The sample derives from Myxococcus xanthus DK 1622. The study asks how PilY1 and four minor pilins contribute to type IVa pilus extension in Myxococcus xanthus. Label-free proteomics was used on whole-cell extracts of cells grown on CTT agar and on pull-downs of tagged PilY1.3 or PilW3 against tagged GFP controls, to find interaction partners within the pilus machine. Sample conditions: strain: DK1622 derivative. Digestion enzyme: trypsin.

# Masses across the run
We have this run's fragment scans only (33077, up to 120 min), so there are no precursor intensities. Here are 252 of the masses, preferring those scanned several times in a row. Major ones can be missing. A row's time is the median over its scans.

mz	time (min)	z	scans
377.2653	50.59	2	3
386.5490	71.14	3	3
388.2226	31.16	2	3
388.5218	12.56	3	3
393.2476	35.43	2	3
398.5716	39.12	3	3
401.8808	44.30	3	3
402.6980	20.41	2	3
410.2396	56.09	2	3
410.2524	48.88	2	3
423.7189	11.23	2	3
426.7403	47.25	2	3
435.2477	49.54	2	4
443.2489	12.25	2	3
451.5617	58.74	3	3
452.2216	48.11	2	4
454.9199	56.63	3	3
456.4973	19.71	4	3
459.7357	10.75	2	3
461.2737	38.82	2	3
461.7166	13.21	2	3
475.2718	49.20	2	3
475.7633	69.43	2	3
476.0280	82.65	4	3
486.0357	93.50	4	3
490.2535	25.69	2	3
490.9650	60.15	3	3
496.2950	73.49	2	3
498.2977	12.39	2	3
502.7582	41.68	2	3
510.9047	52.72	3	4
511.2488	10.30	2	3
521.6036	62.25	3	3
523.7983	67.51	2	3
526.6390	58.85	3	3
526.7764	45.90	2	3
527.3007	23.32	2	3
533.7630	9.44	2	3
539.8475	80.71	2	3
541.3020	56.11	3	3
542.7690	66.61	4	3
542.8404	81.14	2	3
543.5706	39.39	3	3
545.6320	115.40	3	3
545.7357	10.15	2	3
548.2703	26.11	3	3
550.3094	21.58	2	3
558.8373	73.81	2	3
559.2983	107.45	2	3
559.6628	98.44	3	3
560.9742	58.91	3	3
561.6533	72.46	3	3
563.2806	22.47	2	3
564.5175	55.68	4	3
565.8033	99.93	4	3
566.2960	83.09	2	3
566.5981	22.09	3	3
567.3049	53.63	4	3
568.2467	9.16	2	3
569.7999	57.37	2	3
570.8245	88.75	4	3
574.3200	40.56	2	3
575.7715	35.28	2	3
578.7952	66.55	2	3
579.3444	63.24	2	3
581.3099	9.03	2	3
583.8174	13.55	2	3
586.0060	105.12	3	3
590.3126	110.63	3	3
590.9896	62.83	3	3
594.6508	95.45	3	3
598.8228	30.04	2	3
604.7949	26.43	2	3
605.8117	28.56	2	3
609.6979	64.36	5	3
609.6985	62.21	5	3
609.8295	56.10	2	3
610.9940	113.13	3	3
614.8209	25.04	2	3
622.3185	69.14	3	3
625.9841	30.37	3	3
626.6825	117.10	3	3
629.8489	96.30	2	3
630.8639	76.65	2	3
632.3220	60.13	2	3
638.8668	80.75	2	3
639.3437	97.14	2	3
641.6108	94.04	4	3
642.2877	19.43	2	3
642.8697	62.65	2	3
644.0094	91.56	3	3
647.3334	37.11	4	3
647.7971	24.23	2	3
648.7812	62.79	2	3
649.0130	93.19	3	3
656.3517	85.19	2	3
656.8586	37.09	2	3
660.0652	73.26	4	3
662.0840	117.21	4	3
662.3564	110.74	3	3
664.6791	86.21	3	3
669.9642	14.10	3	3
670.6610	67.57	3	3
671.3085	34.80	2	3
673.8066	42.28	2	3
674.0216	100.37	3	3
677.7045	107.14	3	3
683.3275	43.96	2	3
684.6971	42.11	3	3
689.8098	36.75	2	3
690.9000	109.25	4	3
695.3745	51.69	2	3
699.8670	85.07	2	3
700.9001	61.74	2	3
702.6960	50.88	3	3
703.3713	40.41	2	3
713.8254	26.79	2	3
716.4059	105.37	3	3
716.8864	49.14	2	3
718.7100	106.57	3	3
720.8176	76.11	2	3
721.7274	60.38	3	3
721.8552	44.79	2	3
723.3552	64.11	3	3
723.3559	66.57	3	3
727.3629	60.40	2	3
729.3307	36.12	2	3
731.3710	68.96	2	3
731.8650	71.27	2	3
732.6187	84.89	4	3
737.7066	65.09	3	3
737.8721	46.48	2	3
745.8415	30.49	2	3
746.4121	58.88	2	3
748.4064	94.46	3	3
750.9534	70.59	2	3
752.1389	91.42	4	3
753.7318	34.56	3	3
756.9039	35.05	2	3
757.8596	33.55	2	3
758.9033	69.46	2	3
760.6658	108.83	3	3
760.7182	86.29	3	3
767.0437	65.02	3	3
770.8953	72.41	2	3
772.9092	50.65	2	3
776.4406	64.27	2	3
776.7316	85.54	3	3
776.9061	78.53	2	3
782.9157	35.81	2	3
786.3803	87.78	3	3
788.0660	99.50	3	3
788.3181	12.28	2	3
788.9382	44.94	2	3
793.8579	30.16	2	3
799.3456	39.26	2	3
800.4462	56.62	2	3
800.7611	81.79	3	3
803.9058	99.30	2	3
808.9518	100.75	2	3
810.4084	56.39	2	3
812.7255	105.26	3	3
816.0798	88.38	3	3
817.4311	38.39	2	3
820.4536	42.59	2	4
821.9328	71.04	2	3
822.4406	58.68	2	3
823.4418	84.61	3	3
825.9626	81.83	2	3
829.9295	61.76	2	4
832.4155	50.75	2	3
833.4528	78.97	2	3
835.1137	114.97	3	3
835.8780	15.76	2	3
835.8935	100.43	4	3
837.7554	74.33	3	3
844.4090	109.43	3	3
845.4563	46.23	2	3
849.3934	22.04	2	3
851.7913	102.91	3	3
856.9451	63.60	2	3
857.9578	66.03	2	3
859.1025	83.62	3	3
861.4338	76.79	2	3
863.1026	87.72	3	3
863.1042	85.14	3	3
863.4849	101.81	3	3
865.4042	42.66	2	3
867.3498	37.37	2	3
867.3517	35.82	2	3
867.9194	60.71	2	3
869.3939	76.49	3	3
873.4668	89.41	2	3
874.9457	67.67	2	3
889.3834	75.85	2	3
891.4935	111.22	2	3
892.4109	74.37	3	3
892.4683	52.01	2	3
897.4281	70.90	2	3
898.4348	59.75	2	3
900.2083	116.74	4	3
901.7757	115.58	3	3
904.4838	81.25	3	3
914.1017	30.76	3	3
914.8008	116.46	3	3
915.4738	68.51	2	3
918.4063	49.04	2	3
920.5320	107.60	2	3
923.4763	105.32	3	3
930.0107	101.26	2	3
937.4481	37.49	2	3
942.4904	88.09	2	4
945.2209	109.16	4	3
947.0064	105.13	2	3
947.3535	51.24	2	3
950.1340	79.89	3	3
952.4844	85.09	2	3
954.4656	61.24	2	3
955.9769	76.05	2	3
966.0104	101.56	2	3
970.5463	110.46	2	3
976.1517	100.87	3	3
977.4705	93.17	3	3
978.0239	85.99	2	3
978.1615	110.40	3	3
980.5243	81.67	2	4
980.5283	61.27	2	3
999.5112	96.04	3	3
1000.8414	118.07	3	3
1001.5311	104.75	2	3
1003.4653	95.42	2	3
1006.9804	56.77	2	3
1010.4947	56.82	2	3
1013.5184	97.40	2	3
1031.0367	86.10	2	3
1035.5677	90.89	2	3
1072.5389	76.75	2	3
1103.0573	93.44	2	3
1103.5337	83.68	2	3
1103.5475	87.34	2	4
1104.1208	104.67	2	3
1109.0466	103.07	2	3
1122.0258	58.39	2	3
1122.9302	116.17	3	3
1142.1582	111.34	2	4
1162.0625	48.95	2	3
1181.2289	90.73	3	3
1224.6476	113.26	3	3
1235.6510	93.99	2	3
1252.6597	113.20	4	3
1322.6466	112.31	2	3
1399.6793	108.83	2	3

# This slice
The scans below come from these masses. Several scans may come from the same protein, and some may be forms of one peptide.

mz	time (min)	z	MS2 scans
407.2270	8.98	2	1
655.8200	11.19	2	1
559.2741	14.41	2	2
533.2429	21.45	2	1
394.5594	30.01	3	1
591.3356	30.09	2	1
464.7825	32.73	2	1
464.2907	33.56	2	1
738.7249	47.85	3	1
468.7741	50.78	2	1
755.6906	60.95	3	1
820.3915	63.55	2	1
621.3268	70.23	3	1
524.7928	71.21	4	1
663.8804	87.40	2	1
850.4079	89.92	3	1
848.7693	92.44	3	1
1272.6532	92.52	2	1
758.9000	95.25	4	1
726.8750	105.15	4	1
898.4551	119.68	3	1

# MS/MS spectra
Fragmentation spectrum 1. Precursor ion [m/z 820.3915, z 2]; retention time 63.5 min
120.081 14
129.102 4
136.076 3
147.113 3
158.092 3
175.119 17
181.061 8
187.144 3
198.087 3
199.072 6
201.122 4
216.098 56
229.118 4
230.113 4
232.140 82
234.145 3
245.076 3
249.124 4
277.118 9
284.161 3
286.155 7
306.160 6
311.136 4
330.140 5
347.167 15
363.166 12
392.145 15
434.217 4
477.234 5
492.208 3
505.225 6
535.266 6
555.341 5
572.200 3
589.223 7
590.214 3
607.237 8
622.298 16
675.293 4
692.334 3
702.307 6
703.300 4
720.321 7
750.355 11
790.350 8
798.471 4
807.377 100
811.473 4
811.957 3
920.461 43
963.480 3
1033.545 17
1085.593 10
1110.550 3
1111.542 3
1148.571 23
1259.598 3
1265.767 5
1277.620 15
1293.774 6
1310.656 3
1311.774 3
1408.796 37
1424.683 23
Candidate peptides:
#1 SQFEDLIGQSTQMR (confidence 99%)
Marked peaks: 807.377 y7, 216.098 b2, 920.461 y8, 1148.571 y10, 1424.683 y12, 175.119 y1, 1033.545 y9, 622.298 y5, 392.145 int. FED, 1277.620 y11, 120.081 imm F, 363.166 b3, 750.355 y6, 277.118 int. FE, 790.350 y7-NH3, 607.237 b5, 589.223 b5-H2O, 720.321 b6, 535.266 y4, 505.225 int. FEDL, 306.160 y2, 702.307 b6-H2O, 199.072 b2-NH3, 434.217 y3, 230.113 int. TQ, 229.118 int. DL, 249.124 int. FE-CO, 703.300 b6-NH3, 201.122 int. DL-CO, 198.087 b2-H2O, 590.214 b5-NH3, 158.092 y1-NH3, 245.076 int. ED, 1259.598 y11-H2O, 492.208 b4

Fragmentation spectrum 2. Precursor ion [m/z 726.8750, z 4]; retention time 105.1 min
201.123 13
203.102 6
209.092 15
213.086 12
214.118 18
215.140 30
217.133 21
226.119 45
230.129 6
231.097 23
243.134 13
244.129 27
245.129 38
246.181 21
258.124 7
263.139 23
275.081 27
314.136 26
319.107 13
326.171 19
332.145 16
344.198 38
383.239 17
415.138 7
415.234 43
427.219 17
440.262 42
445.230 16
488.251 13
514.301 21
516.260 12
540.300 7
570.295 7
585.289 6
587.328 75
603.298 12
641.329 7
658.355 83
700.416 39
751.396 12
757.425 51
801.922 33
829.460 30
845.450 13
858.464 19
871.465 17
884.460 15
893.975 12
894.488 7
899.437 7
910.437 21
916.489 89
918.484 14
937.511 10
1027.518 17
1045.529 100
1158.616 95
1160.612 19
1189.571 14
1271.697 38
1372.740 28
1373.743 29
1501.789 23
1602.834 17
Candidate peptides:
#1 DKPFVAVNC[Carbamidomethyl]SALTETLLESELFGHVK (confidence 99%)
Marked peaks: 1045.529 y9, 1158.616 y10, 916.489 y8, 658.355 b6, 587.328 b5, 757.425 b7, 226.119 b2-H2O, 415.234 y7(2+), 440.262 y4, 700.416 y6, 1271.697 y11, 344.198 int. PFV, 245.129 int. PF, 801.922 y14(2+), 215.140 int. LT, 829.460 y7, 1373.743 y12+i, 1372.740 y12, 244.129 b2, 275.081 int. NC[Carbamidomethyl], 314.136 int. TET-H2O, 231.097 int. TE, 1501.789 y13, 217.133 int. PF-CO, 246.181 y2, 514.301 int. PFVAV, 858.464 y15(2+), 214.118 int. VN, 871.465 b8, 1027.518 y9-H2O, 1602.834 y14, 383.239 y3, 332.145 int. TET, 445.230 int. LTET, 1189.571 b11, 319.107 int. C[Carbamidomethyl]SA, 243.134 int. LE, 488.251 b4, 516.260 b9(2+), 213.086 int. TE-H2O, 751.396 y13(2+), 893.975 y16(2+), 937.511 y17(2+), 641.329 b6-NH3, 570.295 b5-NH3, 203.102 int. TE-CO

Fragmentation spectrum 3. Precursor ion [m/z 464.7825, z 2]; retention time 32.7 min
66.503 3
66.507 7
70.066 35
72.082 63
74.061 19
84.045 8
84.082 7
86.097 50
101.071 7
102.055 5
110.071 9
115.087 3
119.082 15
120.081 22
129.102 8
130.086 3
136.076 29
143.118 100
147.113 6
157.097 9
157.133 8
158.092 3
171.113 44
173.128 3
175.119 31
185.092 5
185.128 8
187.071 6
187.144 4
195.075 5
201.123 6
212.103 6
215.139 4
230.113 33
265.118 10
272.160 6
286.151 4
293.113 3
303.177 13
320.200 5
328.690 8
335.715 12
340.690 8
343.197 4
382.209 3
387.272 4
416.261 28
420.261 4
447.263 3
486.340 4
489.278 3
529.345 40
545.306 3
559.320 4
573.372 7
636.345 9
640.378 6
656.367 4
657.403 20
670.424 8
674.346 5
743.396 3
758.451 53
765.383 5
Candidate peptides:
#1 AVTQILQR (confidence 99%)
Marked peaks: 143.118 a2, 72.082 imm V, 758.451 y6, 86.097 imm L/I, 171.113 b2, 529.345 y4, 230.113 int. TQ, 175.119 y1, 416.261 y3, 657.403 y5, 74.061 imm T, 303.177 y2, 84.045 imm Q-NH3, 101.071 imm Q, 212.103 int. TQ-H2O, 640.378 y5-NH3, 201.123 int. VT, 272.160 b3, 420.261 y7-H2O(2+), 343.197 int. TQI, 286.151 y2-NH3, 158.092 y1-NH3, 382.209 b4-H2O, 173.128 int. VT-CO

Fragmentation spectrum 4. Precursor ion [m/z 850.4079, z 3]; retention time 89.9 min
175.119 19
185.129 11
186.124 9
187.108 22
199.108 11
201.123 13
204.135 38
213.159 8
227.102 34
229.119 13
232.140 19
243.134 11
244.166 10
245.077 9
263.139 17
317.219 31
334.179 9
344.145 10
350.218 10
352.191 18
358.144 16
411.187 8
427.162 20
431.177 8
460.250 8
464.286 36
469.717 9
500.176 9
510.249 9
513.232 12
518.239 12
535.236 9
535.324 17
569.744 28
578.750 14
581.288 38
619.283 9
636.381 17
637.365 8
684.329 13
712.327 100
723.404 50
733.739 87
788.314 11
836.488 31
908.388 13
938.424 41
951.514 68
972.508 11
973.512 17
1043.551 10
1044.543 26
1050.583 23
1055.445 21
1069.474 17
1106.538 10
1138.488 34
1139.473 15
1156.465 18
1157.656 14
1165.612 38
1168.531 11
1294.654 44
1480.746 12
Candidate peptides:
#1 LVHC[Carbamidomethyl]AMPEMSVEDVDLSTAFLGK (confidence 99%)
Marked peaks: 712.327 b6, 951.514 y9, 723.404 y7, 1294.654 y12, 938.424 b8, 581.288 b5, 204.135 y2, 1165.612 y11, 464.286 y4, 227.102 int. PE, 1138.488 b10-H2O, 836.488 y8, 317.219 y3, 569.744 b10-H2O(2+), 1050.583 y10, 187.108 y2-NH3, 535.324 y5, 358.144 int. MPE, 578.750 b10(2+), 684.329 a6, 201.123 int. LS, 229.119 int. VE, 1480.746 y14, 199.108 int. PE-CO, 344.145 int. VED, 350.218 b3, 245.077 int. ED, 186.124 y2-H2O, 535.236 b9(2+), 500.176 int. HC[Carbamidomethyl]AM, 469.717 b8(2+), 619.283 b11-H2O(2+), 510.249 b4, 213.159 b2, 431.177 int. SVED

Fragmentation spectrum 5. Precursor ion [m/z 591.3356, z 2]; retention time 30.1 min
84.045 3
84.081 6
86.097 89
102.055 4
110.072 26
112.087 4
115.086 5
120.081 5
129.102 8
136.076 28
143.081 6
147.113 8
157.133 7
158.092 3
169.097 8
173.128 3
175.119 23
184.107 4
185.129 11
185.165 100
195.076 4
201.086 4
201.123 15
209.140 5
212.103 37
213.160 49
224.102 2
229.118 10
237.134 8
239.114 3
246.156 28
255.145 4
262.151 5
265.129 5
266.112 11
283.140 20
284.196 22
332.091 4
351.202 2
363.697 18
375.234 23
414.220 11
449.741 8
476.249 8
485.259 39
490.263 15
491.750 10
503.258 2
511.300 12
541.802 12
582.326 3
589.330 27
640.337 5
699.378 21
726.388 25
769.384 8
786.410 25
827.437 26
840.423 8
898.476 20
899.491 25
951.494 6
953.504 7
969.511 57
Candidate peptides:
#1 VIAATHVDLSR (confidence 99%)
Marked peaks: 185.165 a2, 86.097 imm L/I, 969.511 y9, 213.160 b2, 485.259 y9(2+), 589.330 y5, 110.072 imm H, 827.437 y7, 726.388 y6, 175.119 y1, 375.234 y3, 284.196 b3, 898.476 y8, 363.697 y6(2+), 201.123 int. LS, 490.263 y4, 541.802 y10(2+), 185.129 int. IA, 414.220 y7(2+), 229.118 int. DL, 449.741 y8(2+), 237.134 int. HV, 476.249 y9-H2O(2+), 157.133 int. IA-CO, 951.494 y9-H2O, 143.081 int. AA, 262.151 y2, 115.086 int. AA-CO, 209.140 int. HV-CO, 112.087 imm R-NH3, 173.128 int. LS-CO, 239.114 int. TH, 158.092 y1-NH3, 582.326 parent-H2O(2+)
Apparently also in the isolation window: NPAISPVAADAR [z=2] - 212.103 b2, 246.156 y2, 283.140 b3, 503.258 y5, 699.378 y7, 786.410 y8, 899.491 y9

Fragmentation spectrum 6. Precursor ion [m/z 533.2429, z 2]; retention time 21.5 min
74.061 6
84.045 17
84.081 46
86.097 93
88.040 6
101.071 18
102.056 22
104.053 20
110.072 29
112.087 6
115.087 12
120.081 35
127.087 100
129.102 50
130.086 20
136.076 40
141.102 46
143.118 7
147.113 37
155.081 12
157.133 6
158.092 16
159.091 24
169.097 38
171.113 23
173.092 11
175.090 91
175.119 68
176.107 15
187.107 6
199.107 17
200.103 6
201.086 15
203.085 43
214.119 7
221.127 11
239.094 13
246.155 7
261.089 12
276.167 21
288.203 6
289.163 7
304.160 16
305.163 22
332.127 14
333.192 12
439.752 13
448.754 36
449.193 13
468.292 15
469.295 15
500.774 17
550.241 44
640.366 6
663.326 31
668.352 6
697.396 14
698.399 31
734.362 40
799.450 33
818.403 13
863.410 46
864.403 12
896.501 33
Candidate peptides:
#1 AMEALTC[Carbamidomethyl]NR (confidence 99%)
Marked peaks: 86.097 imm L/I, 175.090 a2, 175.119 y1, 863.410 y7, 550.241 y4, 203.085 b2, 734.362 y6, 663.326 y5, 102.056 imm E, 104.053 imm M, 84.045 imm E-H2O, 158.092 y1-NH3, 332.127 b3, 449.193 y3, 289.163 y2, 112.087 imm R-NH3, 74.061 imm T

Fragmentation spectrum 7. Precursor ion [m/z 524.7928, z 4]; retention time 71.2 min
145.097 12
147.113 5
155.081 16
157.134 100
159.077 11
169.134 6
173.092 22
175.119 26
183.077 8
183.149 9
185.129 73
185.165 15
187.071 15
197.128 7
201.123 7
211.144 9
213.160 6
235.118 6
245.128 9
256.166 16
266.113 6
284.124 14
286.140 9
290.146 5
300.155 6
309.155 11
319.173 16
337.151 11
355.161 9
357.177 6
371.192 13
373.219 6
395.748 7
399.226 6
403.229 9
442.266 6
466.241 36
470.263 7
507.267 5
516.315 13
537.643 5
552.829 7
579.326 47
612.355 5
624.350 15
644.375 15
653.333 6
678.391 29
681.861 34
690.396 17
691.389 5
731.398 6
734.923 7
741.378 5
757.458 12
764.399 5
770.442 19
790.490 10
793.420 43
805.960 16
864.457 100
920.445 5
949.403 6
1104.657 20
Candidate peptides:
#1 EATALAALNHPHIIQIIDR (confidence 90%)
Marked peaks: 175.119 y1, 173.092 a2, 1104.657 y9, 770.442 y13(2+), 805.960 y14(2+), 256.166 int. ALA, 644.375 y5, 284.124 b3-H2O, 516.315 y4, 757.458 y6, 355.161 b4-H2O, 403.229 y3, 183.077 b2-H2O, 470.263 int. QIID, 552.829 y9(2+), 734.923 y12(2+), 612.355 y10-H2O(2+), 537.643 y14(3+), 290.146 y2

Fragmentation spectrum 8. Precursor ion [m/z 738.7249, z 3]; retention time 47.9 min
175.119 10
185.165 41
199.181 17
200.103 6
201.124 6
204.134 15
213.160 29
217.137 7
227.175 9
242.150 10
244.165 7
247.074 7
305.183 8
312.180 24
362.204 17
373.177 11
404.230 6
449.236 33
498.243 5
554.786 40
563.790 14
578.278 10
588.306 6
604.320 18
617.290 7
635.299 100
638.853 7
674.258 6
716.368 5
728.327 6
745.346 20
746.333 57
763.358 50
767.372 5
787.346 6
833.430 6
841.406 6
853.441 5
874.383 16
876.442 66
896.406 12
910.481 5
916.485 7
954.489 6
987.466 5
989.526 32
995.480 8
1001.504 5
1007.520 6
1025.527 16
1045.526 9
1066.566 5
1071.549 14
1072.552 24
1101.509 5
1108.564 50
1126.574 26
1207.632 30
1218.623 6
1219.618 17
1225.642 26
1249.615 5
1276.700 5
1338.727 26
Candidate peptides:
#1 LVETVSHSTATVLIQGESGTGK (confidence 99%)
Marked peaks: 635.299 y7, 876.442 y9, 746.333 y8-NH3, 763.358 y8, 1108.564 b11-H2O, 185.165 a2, 554.786 b11-H2O(2+), 449.236 y5, 989.526 y10, 1207.632 b12-H2O, 213.160 b2, 1338.727 b13, 1225.642 b12, 1126.574 b11, 745.346 y8-H2O, 604.320 b12-H2O(2+), 199.181 int. LI-CO, 362.204 y4, 1025.527 b10, 204.134 y2, 563.790 b11(2+), 373.177 y8-H2O(2+), 242.150 int. IQ, 578.278 y6, 227.175 int. LI, 305.183 y3, 617.290 y7-H2O, 1007.520 b10-H2O, 201.124 int. TV, 954.489 b9, 716.368 y15-NH3(2+), 1001.504 y20(2+), 853.441 b8

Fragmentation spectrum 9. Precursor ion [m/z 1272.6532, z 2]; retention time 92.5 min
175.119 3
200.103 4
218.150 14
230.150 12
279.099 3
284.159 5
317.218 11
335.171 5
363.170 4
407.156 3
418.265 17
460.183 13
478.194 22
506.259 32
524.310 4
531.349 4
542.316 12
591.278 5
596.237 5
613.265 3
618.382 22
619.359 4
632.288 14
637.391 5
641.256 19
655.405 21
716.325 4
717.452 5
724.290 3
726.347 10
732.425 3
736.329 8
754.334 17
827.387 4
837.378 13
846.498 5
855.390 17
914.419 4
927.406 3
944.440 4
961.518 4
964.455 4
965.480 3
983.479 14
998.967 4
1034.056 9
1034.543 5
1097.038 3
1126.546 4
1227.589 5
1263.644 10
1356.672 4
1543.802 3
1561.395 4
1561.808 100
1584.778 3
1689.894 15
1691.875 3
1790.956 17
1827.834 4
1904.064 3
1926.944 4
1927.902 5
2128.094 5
Candidate peptides:
#1 AGAYDYLTKPFENIDEVSLTVAK (confidence 99%)
Marked peaks: 1561.808 y14, 618.382 y6, 478.194 b5, 641.256 b6, 1790.956 y16, 418.265 y4, 855.390 b8, 754.334 b7, 1689.894 y15, 218.150 y2, 983.479 b9, 460.183 b5-H2O, 837.378 b8-H2O, 230.150 int. TK, 317.218 y3, 726.347 a7, 1263.644 parent-H2O(2+), 1034.056 y18(2+), 736.329 b7-H2O, 335.171 a4, 1227.589 b11, 717.452 y7, 846.498 y8, 914.419 b16(2+), 531.349 y5, 363.170 b4, 200.103 b3, 1827.834 b16, 716.325 int. PFENID, 961.518 y9, 998.967 b18-NH3(2+), 827.387 a8, 1904.064 y17, 407.156 int. GAYD, 1543.802 y14-H2O, 279.099 int. YD, 965.480 b9-H2O, 613.265 a6

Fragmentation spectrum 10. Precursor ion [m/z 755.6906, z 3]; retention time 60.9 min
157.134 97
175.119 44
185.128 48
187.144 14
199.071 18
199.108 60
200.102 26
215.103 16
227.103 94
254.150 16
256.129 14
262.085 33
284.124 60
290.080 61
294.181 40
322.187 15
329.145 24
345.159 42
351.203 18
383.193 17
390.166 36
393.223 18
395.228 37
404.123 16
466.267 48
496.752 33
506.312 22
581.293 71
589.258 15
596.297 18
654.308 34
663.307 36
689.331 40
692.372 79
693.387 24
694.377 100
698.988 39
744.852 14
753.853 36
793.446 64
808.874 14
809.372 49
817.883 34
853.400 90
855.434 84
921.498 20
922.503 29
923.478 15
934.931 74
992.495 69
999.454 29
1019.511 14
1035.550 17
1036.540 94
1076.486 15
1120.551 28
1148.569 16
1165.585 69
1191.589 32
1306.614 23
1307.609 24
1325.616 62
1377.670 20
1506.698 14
Candidate peptides:
#1 LGPEYAQEADAQHYGELAFR (confidence 99%)
Marked peaks: 853.400 y15(2+), 855.434 y7, 692.372 y6, 934.931 y16(2+), 992.495 y8, 284.124 int. GPE, 809.372 y14-NH3(2+), 175.119 y1, 689.331 y12(2+), 698.988 y18(3+), 753.853 y13(2+), 390.166 int. PEY, 817.883 y14(2+), 496.752 y8(2+), 1191.589 y10, 999.454 y17(2+), 1120.551 y9, 329.145 int. AQE, 1307.609 y11+i, 1306.614 y11, 506.312 y4, 596.297 y10(2+), 393.223 y3, 1076.486 y19(2+), 322.187 y2, 589.258 int. PEYAQ, 808.874 y14-H2O(2+), 744.852 y13-H2O(2+), 1506.698 y13

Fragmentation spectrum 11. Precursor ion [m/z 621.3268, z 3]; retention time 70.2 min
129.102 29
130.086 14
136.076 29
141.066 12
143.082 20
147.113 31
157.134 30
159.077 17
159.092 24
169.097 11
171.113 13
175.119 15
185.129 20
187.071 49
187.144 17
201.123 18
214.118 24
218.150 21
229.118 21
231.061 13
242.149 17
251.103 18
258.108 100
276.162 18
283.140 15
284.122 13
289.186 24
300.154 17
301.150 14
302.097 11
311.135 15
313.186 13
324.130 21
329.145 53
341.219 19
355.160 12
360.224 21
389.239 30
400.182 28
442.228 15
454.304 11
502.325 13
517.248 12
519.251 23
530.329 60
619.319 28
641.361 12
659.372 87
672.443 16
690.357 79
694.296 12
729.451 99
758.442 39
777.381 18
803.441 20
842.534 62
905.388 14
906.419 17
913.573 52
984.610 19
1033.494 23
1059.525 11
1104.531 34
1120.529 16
Candidate peptides:
#1 EGHPVVAIDDAVEGLAAAK (confidence 98%)
Marked peaks: 659.372 y7, 690.357 b7, 530.329 y6, 187.071 b2, 758.442 y8, 1104.531 b11, 147.113 y1, 129.102 y1-H2O, 619.319 b6, 214.118 int. AAA, 289.186 y3, 1033.494 b10, 218.150 y2, 324.130 b3, 360.224 y4, 803.441 b8, 201.123 y2-NH3, 300.154 int. AID, 242.149 int. GLA, 159.077 a2, 130.086 y1-NH3, 313.186 int. GLAA, 641.361 y7-H2O, 517.248 b10(2+), 302.097 int. DDA, 1059.525 y11

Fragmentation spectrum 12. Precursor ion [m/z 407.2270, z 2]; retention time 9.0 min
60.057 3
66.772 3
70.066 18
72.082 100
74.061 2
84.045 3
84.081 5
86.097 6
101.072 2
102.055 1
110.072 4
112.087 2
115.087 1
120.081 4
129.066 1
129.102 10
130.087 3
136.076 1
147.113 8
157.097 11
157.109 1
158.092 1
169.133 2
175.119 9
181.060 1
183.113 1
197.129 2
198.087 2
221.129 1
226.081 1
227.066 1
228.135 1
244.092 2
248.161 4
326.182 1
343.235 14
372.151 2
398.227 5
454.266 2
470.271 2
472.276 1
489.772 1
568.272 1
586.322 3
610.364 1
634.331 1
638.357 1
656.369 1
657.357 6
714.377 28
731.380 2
Candidate peptides:
#1 VGANEPVK (confidence 99%)
Marked peaks: 72.082 imm V, 714.377 y7, 70.066 imm P, 343.235 y3, 157.097 b2, 129.102 a2, 147.113 y1, 657.357 y6, 84.081 imm K-NH3, 130.087 y1-NH3, 586.322 y5, 84.045 imm E-H2O, 169.133 int. PV-CO, 244.092 int. NE, 101.072 int. GA-CO, 372.151 int. GANE, 197.129 int. PV, 454.266 y4-H2O, 226.081 int. NE-H2O, 472.276 y4, 102.055 imm E, 129.066 int. GA, 228.135 b3, 568.272 b6

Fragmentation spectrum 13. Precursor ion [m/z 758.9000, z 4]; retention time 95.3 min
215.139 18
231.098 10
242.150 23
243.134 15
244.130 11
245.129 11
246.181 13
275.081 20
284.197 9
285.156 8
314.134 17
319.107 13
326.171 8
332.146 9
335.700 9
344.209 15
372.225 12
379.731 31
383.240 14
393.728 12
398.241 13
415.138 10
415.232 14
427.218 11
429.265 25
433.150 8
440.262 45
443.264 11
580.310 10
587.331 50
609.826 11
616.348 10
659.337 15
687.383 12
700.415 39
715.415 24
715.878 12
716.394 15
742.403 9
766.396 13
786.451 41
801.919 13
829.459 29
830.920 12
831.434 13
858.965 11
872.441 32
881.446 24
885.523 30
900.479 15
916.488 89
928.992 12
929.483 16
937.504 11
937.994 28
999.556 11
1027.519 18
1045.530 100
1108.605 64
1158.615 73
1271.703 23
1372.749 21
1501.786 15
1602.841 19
Against scan 2, this peptide measures about 128.10 Da heavier. Recurring here: that scan's y9, y10, y11, y12, y13, y14, y14(2+) and y17(2+). Moved by the same mass: scan 2's b2 to 372.225 (b3 here), b4 to 616.348 (b5 here), b5 to 715.415 (b6 here), b6 to 786.451 (b7 here), b7 to 885.523 (b8 here).
Candidate peptides:
#1 KDKPFVAVNC[Carbamidomethyl]SALTETLLESELFGHVK (confidence 99%)
Marked peaks: 1045.530 y9, 916.488 y8, 1158.615 y10, 587.331 y5, 440.262 y4, 786.451 b7, 700.415 y6, 872.441 b16-H2O(2+), 885.523 b8, 829.459 y7, 937.994 b17(2+), 715.415 b6, 881.446 b16(2+), 1271.703 y11, 1372.749 y12, 275.081 int. NC[Carbamidomethyl], 1602.841 y14, 215.139 int. LT, 1027.519 y9-H2O, 314.134 int. TET-H2O, 929.483 b17-NH3(2+), 1501.786 y13, 659.337 b12(2+), 243.134 int. LE, 415.232 y7(2+), 383.240 y3, 319.107 int. C[Carbamidomethyl]SA, 766.396 b14(2+), 246.181 y2, 801.919 y14(2+), 393.728 b7(2+), 830.920 b15(2+), 928.992 b17-H2O(2+), 372.225 b3, 715.878 b13(2+), 937.504 y17(2+), 443.264 b8(2+), 244.130 b2, 999.556 b9, 245.129 int. PF, 231.098 int. TE, 616.348 b5, 332.146 int. TET, 742.403 y13-H2O(2+), 433.150 int. NC[Carbamidomethyl]SA, 285.156 int. AVN

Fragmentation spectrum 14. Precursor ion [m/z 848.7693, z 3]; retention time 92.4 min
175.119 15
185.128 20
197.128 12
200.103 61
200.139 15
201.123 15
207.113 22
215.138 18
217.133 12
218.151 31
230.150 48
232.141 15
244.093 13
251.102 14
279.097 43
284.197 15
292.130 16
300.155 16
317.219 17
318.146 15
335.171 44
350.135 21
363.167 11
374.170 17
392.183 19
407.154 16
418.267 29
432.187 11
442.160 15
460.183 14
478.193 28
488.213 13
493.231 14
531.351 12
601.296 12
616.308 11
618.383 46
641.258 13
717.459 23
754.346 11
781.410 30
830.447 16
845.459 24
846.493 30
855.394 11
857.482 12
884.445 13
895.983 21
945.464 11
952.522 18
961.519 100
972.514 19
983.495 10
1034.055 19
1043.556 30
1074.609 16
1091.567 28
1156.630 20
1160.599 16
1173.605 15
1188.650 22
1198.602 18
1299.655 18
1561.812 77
The same neutral mass as scan 9, in a different charge state and at about the same time. Recurring here: scan 9's y3, y4, y5, y6, y8, y9, y14 and y18(2+).
Candidate peptides:
#1 AGAYDYLTKPFENIDEVSLTVAK (confidence 99%)
Marked peaks: 961.519 y9, 1561.812 y14, 200.103 b3, 230.150 int. TK, 618.383 y6, 335.171 a4, 279.097 int. YD, 218.151 y2, 846.493 y8, 781.410 y14(2+), 418.267 y4, 478.193 b5, 1091.567 y19(2+), 845.459 y15(2+), 1188.650 y11, 350.135 int. AYD, 895.983 y16(2+), 1034.055 y18(2+), 392.183 int. DYL, 952.522 y17(2+), 215.138 int. LT, 317.219 y3, 374.170 int. PFE, 407.154 int. GAYD, 1074.609 y10, 292.130 int. GAY, 201.123 y2-NH3, 442.160 int. YDY, 200.139 y2-H2O, 493.231 int. DYLT, 460.183 b5-H2O, 251.102 int. YD-CO, 641.258 b6, 488.213 int. PFEN, 244.093 int. EN, 531.351 y5, 601.296 int. PFENI, 197.128 int. LT-H2O, 754.346 b7, 363.167 b4, 855.394 b8

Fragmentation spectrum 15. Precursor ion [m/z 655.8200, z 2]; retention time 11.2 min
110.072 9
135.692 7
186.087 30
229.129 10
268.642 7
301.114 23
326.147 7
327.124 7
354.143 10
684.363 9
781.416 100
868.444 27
Candidate peptides:
#1 AGGADASPPAAGGSPK (confidence 90%)
Marked peaks: 781.416 y9, 186.087 b3, 868.444 y10, 301.114 int. GGAD, 354.143 b5-H2O, 684.363 y8

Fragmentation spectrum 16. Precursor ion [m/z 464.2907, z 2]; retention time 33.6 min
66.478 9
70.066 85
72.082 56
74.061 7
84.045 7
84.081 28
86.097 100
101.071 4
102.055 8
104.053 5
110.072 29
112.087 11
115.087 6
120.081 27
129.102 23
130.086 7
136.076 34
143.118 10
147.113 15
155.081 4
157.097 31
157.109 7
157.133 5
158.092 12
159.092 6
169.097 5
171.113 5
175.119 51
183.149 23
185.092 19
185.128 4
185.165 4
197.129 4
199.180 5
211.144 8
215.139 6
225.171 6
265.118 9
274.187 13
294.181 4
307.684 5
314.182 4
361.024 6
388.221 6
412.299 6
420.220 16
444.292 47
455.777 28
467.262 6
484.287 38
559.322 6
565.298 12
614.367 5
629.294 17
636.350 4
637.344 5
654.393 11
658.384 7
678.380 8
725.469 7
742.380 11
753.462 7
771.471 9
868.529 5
Candidate peptides:
#1 RLVDLGVR (confidence 99%)
Marked peaks: 86.097 imm L/I, 72.082 imm V, 175.119 y1, 444.292 y4, 484.287 b4, 157.097 int. GV, 455.777 parent-NH3(2+), 129.102 int. GV-CO, 274.187 y2, 158.092 y1-NH3, 112.087 imm R-NH3, 654.393 b6, 143.118 int. LG-CO, 771.471 y7, 157.109 y1-H2O, 658.384 y6, 725.469 a7, 753.462 b7, 467.262 b4-NH3, 559.322 y5, 171.113 int. LG, 314.182 y3-NH3

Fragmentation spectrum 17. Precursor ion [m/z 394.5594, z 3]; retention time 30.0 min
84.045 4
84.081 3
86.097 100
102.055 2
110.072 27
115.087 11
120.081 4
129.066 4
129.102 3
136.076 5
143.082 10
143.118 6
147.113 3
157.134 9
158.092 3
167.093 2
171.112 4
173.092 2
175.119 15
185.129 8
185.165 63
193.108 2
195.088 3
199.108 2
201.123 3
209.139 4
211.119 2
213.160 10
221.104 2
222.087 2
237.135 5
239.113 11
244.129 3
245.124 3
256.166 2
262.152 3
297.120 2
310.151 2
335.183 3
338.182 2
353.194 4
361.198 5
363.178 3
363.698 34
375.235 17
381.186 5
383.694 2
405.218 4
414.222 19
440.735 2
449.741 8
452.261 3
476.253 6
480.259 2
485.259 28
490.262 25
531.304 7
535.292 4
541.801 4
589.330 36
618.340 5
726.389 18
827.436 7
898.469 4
Same neutral mass as scan 5, at another charge and at about the same time. The peaks in common include that scan's y6, y6(2+), y7, y7(2+), y8, y8(2+), y9(2+) and y10(2+).
Candidate peptides:
#1 VIAATHVDLSR (confidence 99%)
Marked peaks: 86.097 imm L/I, 185.165 a2, 589.330 y5, 363.698 y6(2+), 485.259 y9(2+), 110.072 imm H, 490.262 y4, 414.222 y7(2+), 726.389 y6, 375.235 y3, 175.119 y1, 115.087 int. AA-CO, 239.113 int. TH, 213.160 b2, 143.082 int. AA, 157.134 int. IA-CO, 185.129 int. IA, 449.741 y8(2+), 827.436 y7, 476.253 y9-H2O(2+), 381.186 int. AATH, 237.135 int. HV, 898.469 y8, 405.218 y7-H2O(2+), 541.801 y10(2+), 209.139 int. HV-CO, 201.123 int. LS, 262.152 y2, 245.124 y2-NH3, 158.092 y1-NH3, 244.129 int. AAT, 211.119 int. TH-CO, 338.182 int. THV, 173.092 int. AT, 310.151 int. ATH, 221.104 int. TH-H2O, 440.735 y8-H2O(2+), 256.166 int. IAA

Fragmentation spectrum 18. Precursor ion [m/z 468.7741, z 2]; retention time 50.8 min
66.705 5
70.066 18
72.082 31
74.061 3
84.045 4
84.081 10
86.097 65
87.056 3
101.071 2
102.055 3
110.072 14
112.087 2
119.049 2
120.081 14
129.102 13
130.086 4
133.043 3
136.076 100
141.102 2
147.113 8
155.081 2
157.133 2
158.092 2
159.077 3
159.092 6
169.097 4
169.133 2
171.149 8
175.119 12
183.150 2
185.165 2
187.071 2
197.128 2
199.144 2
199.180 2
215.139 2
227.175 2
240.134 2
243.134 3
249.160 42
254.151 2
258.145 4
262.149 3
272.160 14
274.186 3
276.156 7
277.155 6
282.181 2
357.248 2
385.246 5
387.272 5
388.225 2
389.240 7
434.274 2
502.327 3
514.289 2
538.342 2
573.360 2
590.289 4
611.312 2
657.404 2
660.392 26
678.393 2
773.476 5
Candidate peptides:
#1 YLSALLEK (confidence 99%)
Marked peaks: 136.076 imm Y, 86.097 imm L/I, 249.160 a2, 660.392 y6, 272.160 int. LSA, 129.102 y1-H2O, 84.081 imm K-NH3, 147.113 y1, 276.156 y2, 389.240 y3, 277.155 b2, 385.246 int. LSAL, 773.476 y7, 84.045 imm E-H2O, 258.145 y2-H2O, 130.086 y1-NH3, 159.077 int. SA, 502.327 y4, 243.134 int. LE, 102.055 imm E, 573.360 y5, 199.180 int. LL-CO, 215.139 int. LE-CO, 254.151 int. LSA-H2O, 227.175 int. LL

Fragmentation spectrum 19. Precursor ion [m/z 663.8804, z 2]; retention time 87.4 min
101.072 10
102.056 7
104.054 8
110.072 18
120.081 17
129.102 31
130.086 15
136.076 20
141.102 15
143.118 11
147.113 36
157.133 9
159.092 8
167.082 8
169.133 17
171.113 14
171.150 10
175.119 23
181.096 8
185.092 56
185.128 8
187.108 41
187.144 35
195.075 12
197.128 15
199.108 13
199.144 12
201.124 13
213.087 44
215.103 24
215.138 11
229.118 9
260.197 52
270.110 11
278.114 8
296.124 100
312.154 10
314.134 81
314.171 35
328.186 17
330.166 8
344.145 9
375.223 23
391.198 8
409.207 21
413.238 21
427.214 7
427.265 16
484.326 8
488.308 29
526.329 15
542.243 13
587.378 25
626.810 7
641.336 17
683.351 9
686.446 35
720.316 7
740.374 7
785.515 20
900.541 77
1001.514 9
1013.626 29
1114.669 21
Candidate peptides:
#1 DPTIDVVVLDIK (confidence 99%)
Marked peaks: 296.124 b3-H2O, 314.134 b3, 900.541 y8, 185.092 a2, 260.197 y2, 213.087 b2, 187.108 int. DV-CO, 147.113 y1, 686.446 y6, 314.171 int. DVV, 187.144 int. TI-CO, 129.102 y1-H2O, 1013.626 y9, 488.308 y4, 587.378 y5, 215.103 int. DV, 375.223 y3, 409.207 b4-H2O, 413.238 int. DVVV, 1114.669 y10, 785.515 y7, 328.186 int. IDV, 130.086 y1-NH3, 197.128 int. TI-H2O, 171.113 int. PT-CO, 201.124 int. ID-CO, 542.243 b5, 199.108 int. PT, 195.075 b2-H2O, 199.144 int. VV, 215.138 int. TI, 171.150 int. VV-CO, 312.154 int. TID-H2O, 229.118 int. ID, 181.096 int. PT-H2O, 330.166 int. TID, 740.374 b7, 427.214 b4

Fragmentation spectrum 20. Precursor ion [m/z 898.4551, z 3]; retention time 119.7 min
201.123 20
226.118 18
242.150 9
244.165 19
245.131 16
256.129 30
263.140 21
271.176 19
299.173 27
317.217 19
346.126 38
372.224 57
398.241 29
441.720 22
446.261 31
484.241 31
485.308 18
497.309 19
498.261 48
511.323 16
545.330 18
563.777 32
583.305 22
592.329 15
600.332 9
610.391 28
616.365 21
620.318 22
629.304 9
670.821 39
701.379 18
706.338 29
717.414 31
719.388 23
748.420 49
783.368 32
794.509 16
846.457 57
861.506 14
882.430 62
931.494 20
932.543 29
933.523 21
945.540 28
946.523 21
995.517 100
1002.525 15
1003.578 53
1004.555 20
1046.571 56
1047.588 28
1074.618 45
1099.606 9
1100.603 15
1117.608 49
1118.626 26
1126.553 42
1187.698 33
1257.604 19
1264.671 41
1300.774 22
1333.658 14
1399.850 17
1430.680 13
Candidate peptides:
#1 ADRPDVEVIMMTAFATVETAVEAVK (confidence 99%)
Marked peaks: 995.517 b9, 882.430 b8, 846.457 y8, 1046.571 y10, 1117.608 y11, 498.261 b9(2+), 1126.553 b10, 1264.671 y12, 670.821 b12-H2O(2+), 783.368 b7, 563.777 b10(2+), 446.261 y4, 717.414 y7, 706.338 b13-H2O(2+), 441.720 b8(2+), 616.365 y6, 201.123 int. TV, 317.217 y3, 1257.604 b11, 545.330 y5, 245.131 int. IM, 629.304 b11(2+), 1099.606 y11-H2O

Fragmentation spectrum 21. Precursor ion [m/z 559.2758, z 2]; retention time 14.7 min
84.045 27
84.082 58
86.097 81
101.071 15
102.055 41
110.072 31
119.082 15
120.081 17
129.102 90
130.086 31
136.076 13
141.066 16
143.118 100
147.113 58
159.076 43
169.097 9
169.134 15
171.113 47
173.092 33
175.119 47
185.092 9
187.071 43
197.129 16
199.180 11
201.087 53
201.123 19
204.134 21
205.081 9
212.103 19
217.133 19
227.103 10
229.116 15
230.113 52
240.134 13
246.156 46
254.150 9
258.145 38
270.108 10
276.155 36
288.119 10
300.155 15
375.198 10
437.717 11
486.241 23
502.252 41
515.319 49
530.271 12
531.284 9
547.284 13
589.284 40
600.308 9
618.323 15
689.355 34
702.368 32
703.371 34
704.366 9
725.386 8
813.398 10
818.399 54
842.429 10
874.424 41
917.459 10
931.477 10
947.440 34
Candidate peptides:
#1 AEVEAATAEAR (confidence 95%)
Marked peaks: 818.399 y8, 201.087 b2, 175.119 y1, 246.156 y2, 102.055 imm E, 689.355 y7, 173.092 a2, 84.045 imm E-H2O, 300.155 b3, 618.323 y6, 547.284 y5, 375.198 y3, 600.308 y6-H2O
Apparently also in the isolation window: GETQLSPEEK [z=2] - 147.113 y1, 187.071 b2, 276.155 y2, 288.119 b3, 502.252 y4, 589.284 y5, 702.368 y6, 931.477 y8

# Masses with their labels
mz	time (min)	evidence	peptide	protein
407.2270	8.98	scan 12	VGANEPVK	hsfA
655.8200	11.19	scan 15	AGGADASPPAAGGSPK	sbcC
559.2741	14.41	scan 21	AEVEAATAEAR	sbcC
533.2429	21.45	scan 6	AMEALTC[Carbamidomethyl]NR	hsfA
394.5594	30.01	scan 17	VIAATHVDLSR	hsfA
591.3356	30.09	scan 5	VIAATHVDLSR	hsfA
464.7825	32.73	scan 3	AVTQILQR	hsfA
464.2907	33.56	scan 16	RLVDLGVR	fni
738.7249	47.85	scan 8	LVETVSHSTATVLIQGESGTGK	hsfA
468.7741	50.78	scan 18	YLSALLEK	hsfA
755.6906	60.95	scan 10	LGPEYAQEADAQHYGELAFR	Serine/threonine protein kinase (Q1D5D8)
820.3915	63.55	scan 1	SQFEDLIGQSTQMR	hsfA
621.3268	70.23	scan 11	EGHPVVAIDDAVEGLAAAK	hsfA
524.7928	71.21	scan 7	EATALAALNHPHIIQIIDR	Serine/threonine protein kinase (Q1D5D8)
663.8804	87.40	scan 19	DPTIDVVVLDIK	hsfA
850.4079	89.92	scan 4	LVHC[Carbamidomethyl]AMPEMSVEDVDLSTAFLGK	fni
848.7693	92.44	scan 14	AGAYDYLTKPFENIDEVSLTVAK	hsfA
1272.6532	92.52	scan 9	AGAYDYLTKPFENIDEVSLTVAK	hsfA
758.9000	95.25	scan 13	KDKPFVAVNC[Carbamidomethyl]SALTETLLESELFGHVK	hsfA
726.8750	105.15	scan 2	DKPFVAVNC[Carbamidomethyl]SALTETLLESELFGHVK	hsfA
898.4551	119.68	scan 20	ADRPDVEVIMMTAFATVETAVEAVK	hsfA

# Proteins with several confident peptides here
- Scans 1, 2, 3, 5, 6, 8, 9, 11, 12, 13, 14, 17, 18, 19 and 20: 13 peptides of DNA-binding reponse regulator HsfA (hsfA, Q1D1F9). These scans cover residues 21-59, 74-121, 143-156, 161-182, 196-222, 272-279, 284-294, 352-360 and 428-435 of its 485 residues.
- Scans 4 and 16: 2 peptides of Isopentenyl-diphosphate delta-isomerase (fni, Q1D2E7). These scans cover residues 36-58 and 205-212 of its 352 residues.
- Scans 7 and 10: 2 peptides of Serine/threonine protein kinase (MXAN_3955, Q1D5D8). These scans cover residues 196-214 and 582-601 of its 727 residues.
- Scans 15 and 21: 2 peptides of Nuclease SbcCD, C subunit (sbcC, Q1DDQ3). These scans cover residues 562-572 and 741-756 of its 1302 residues.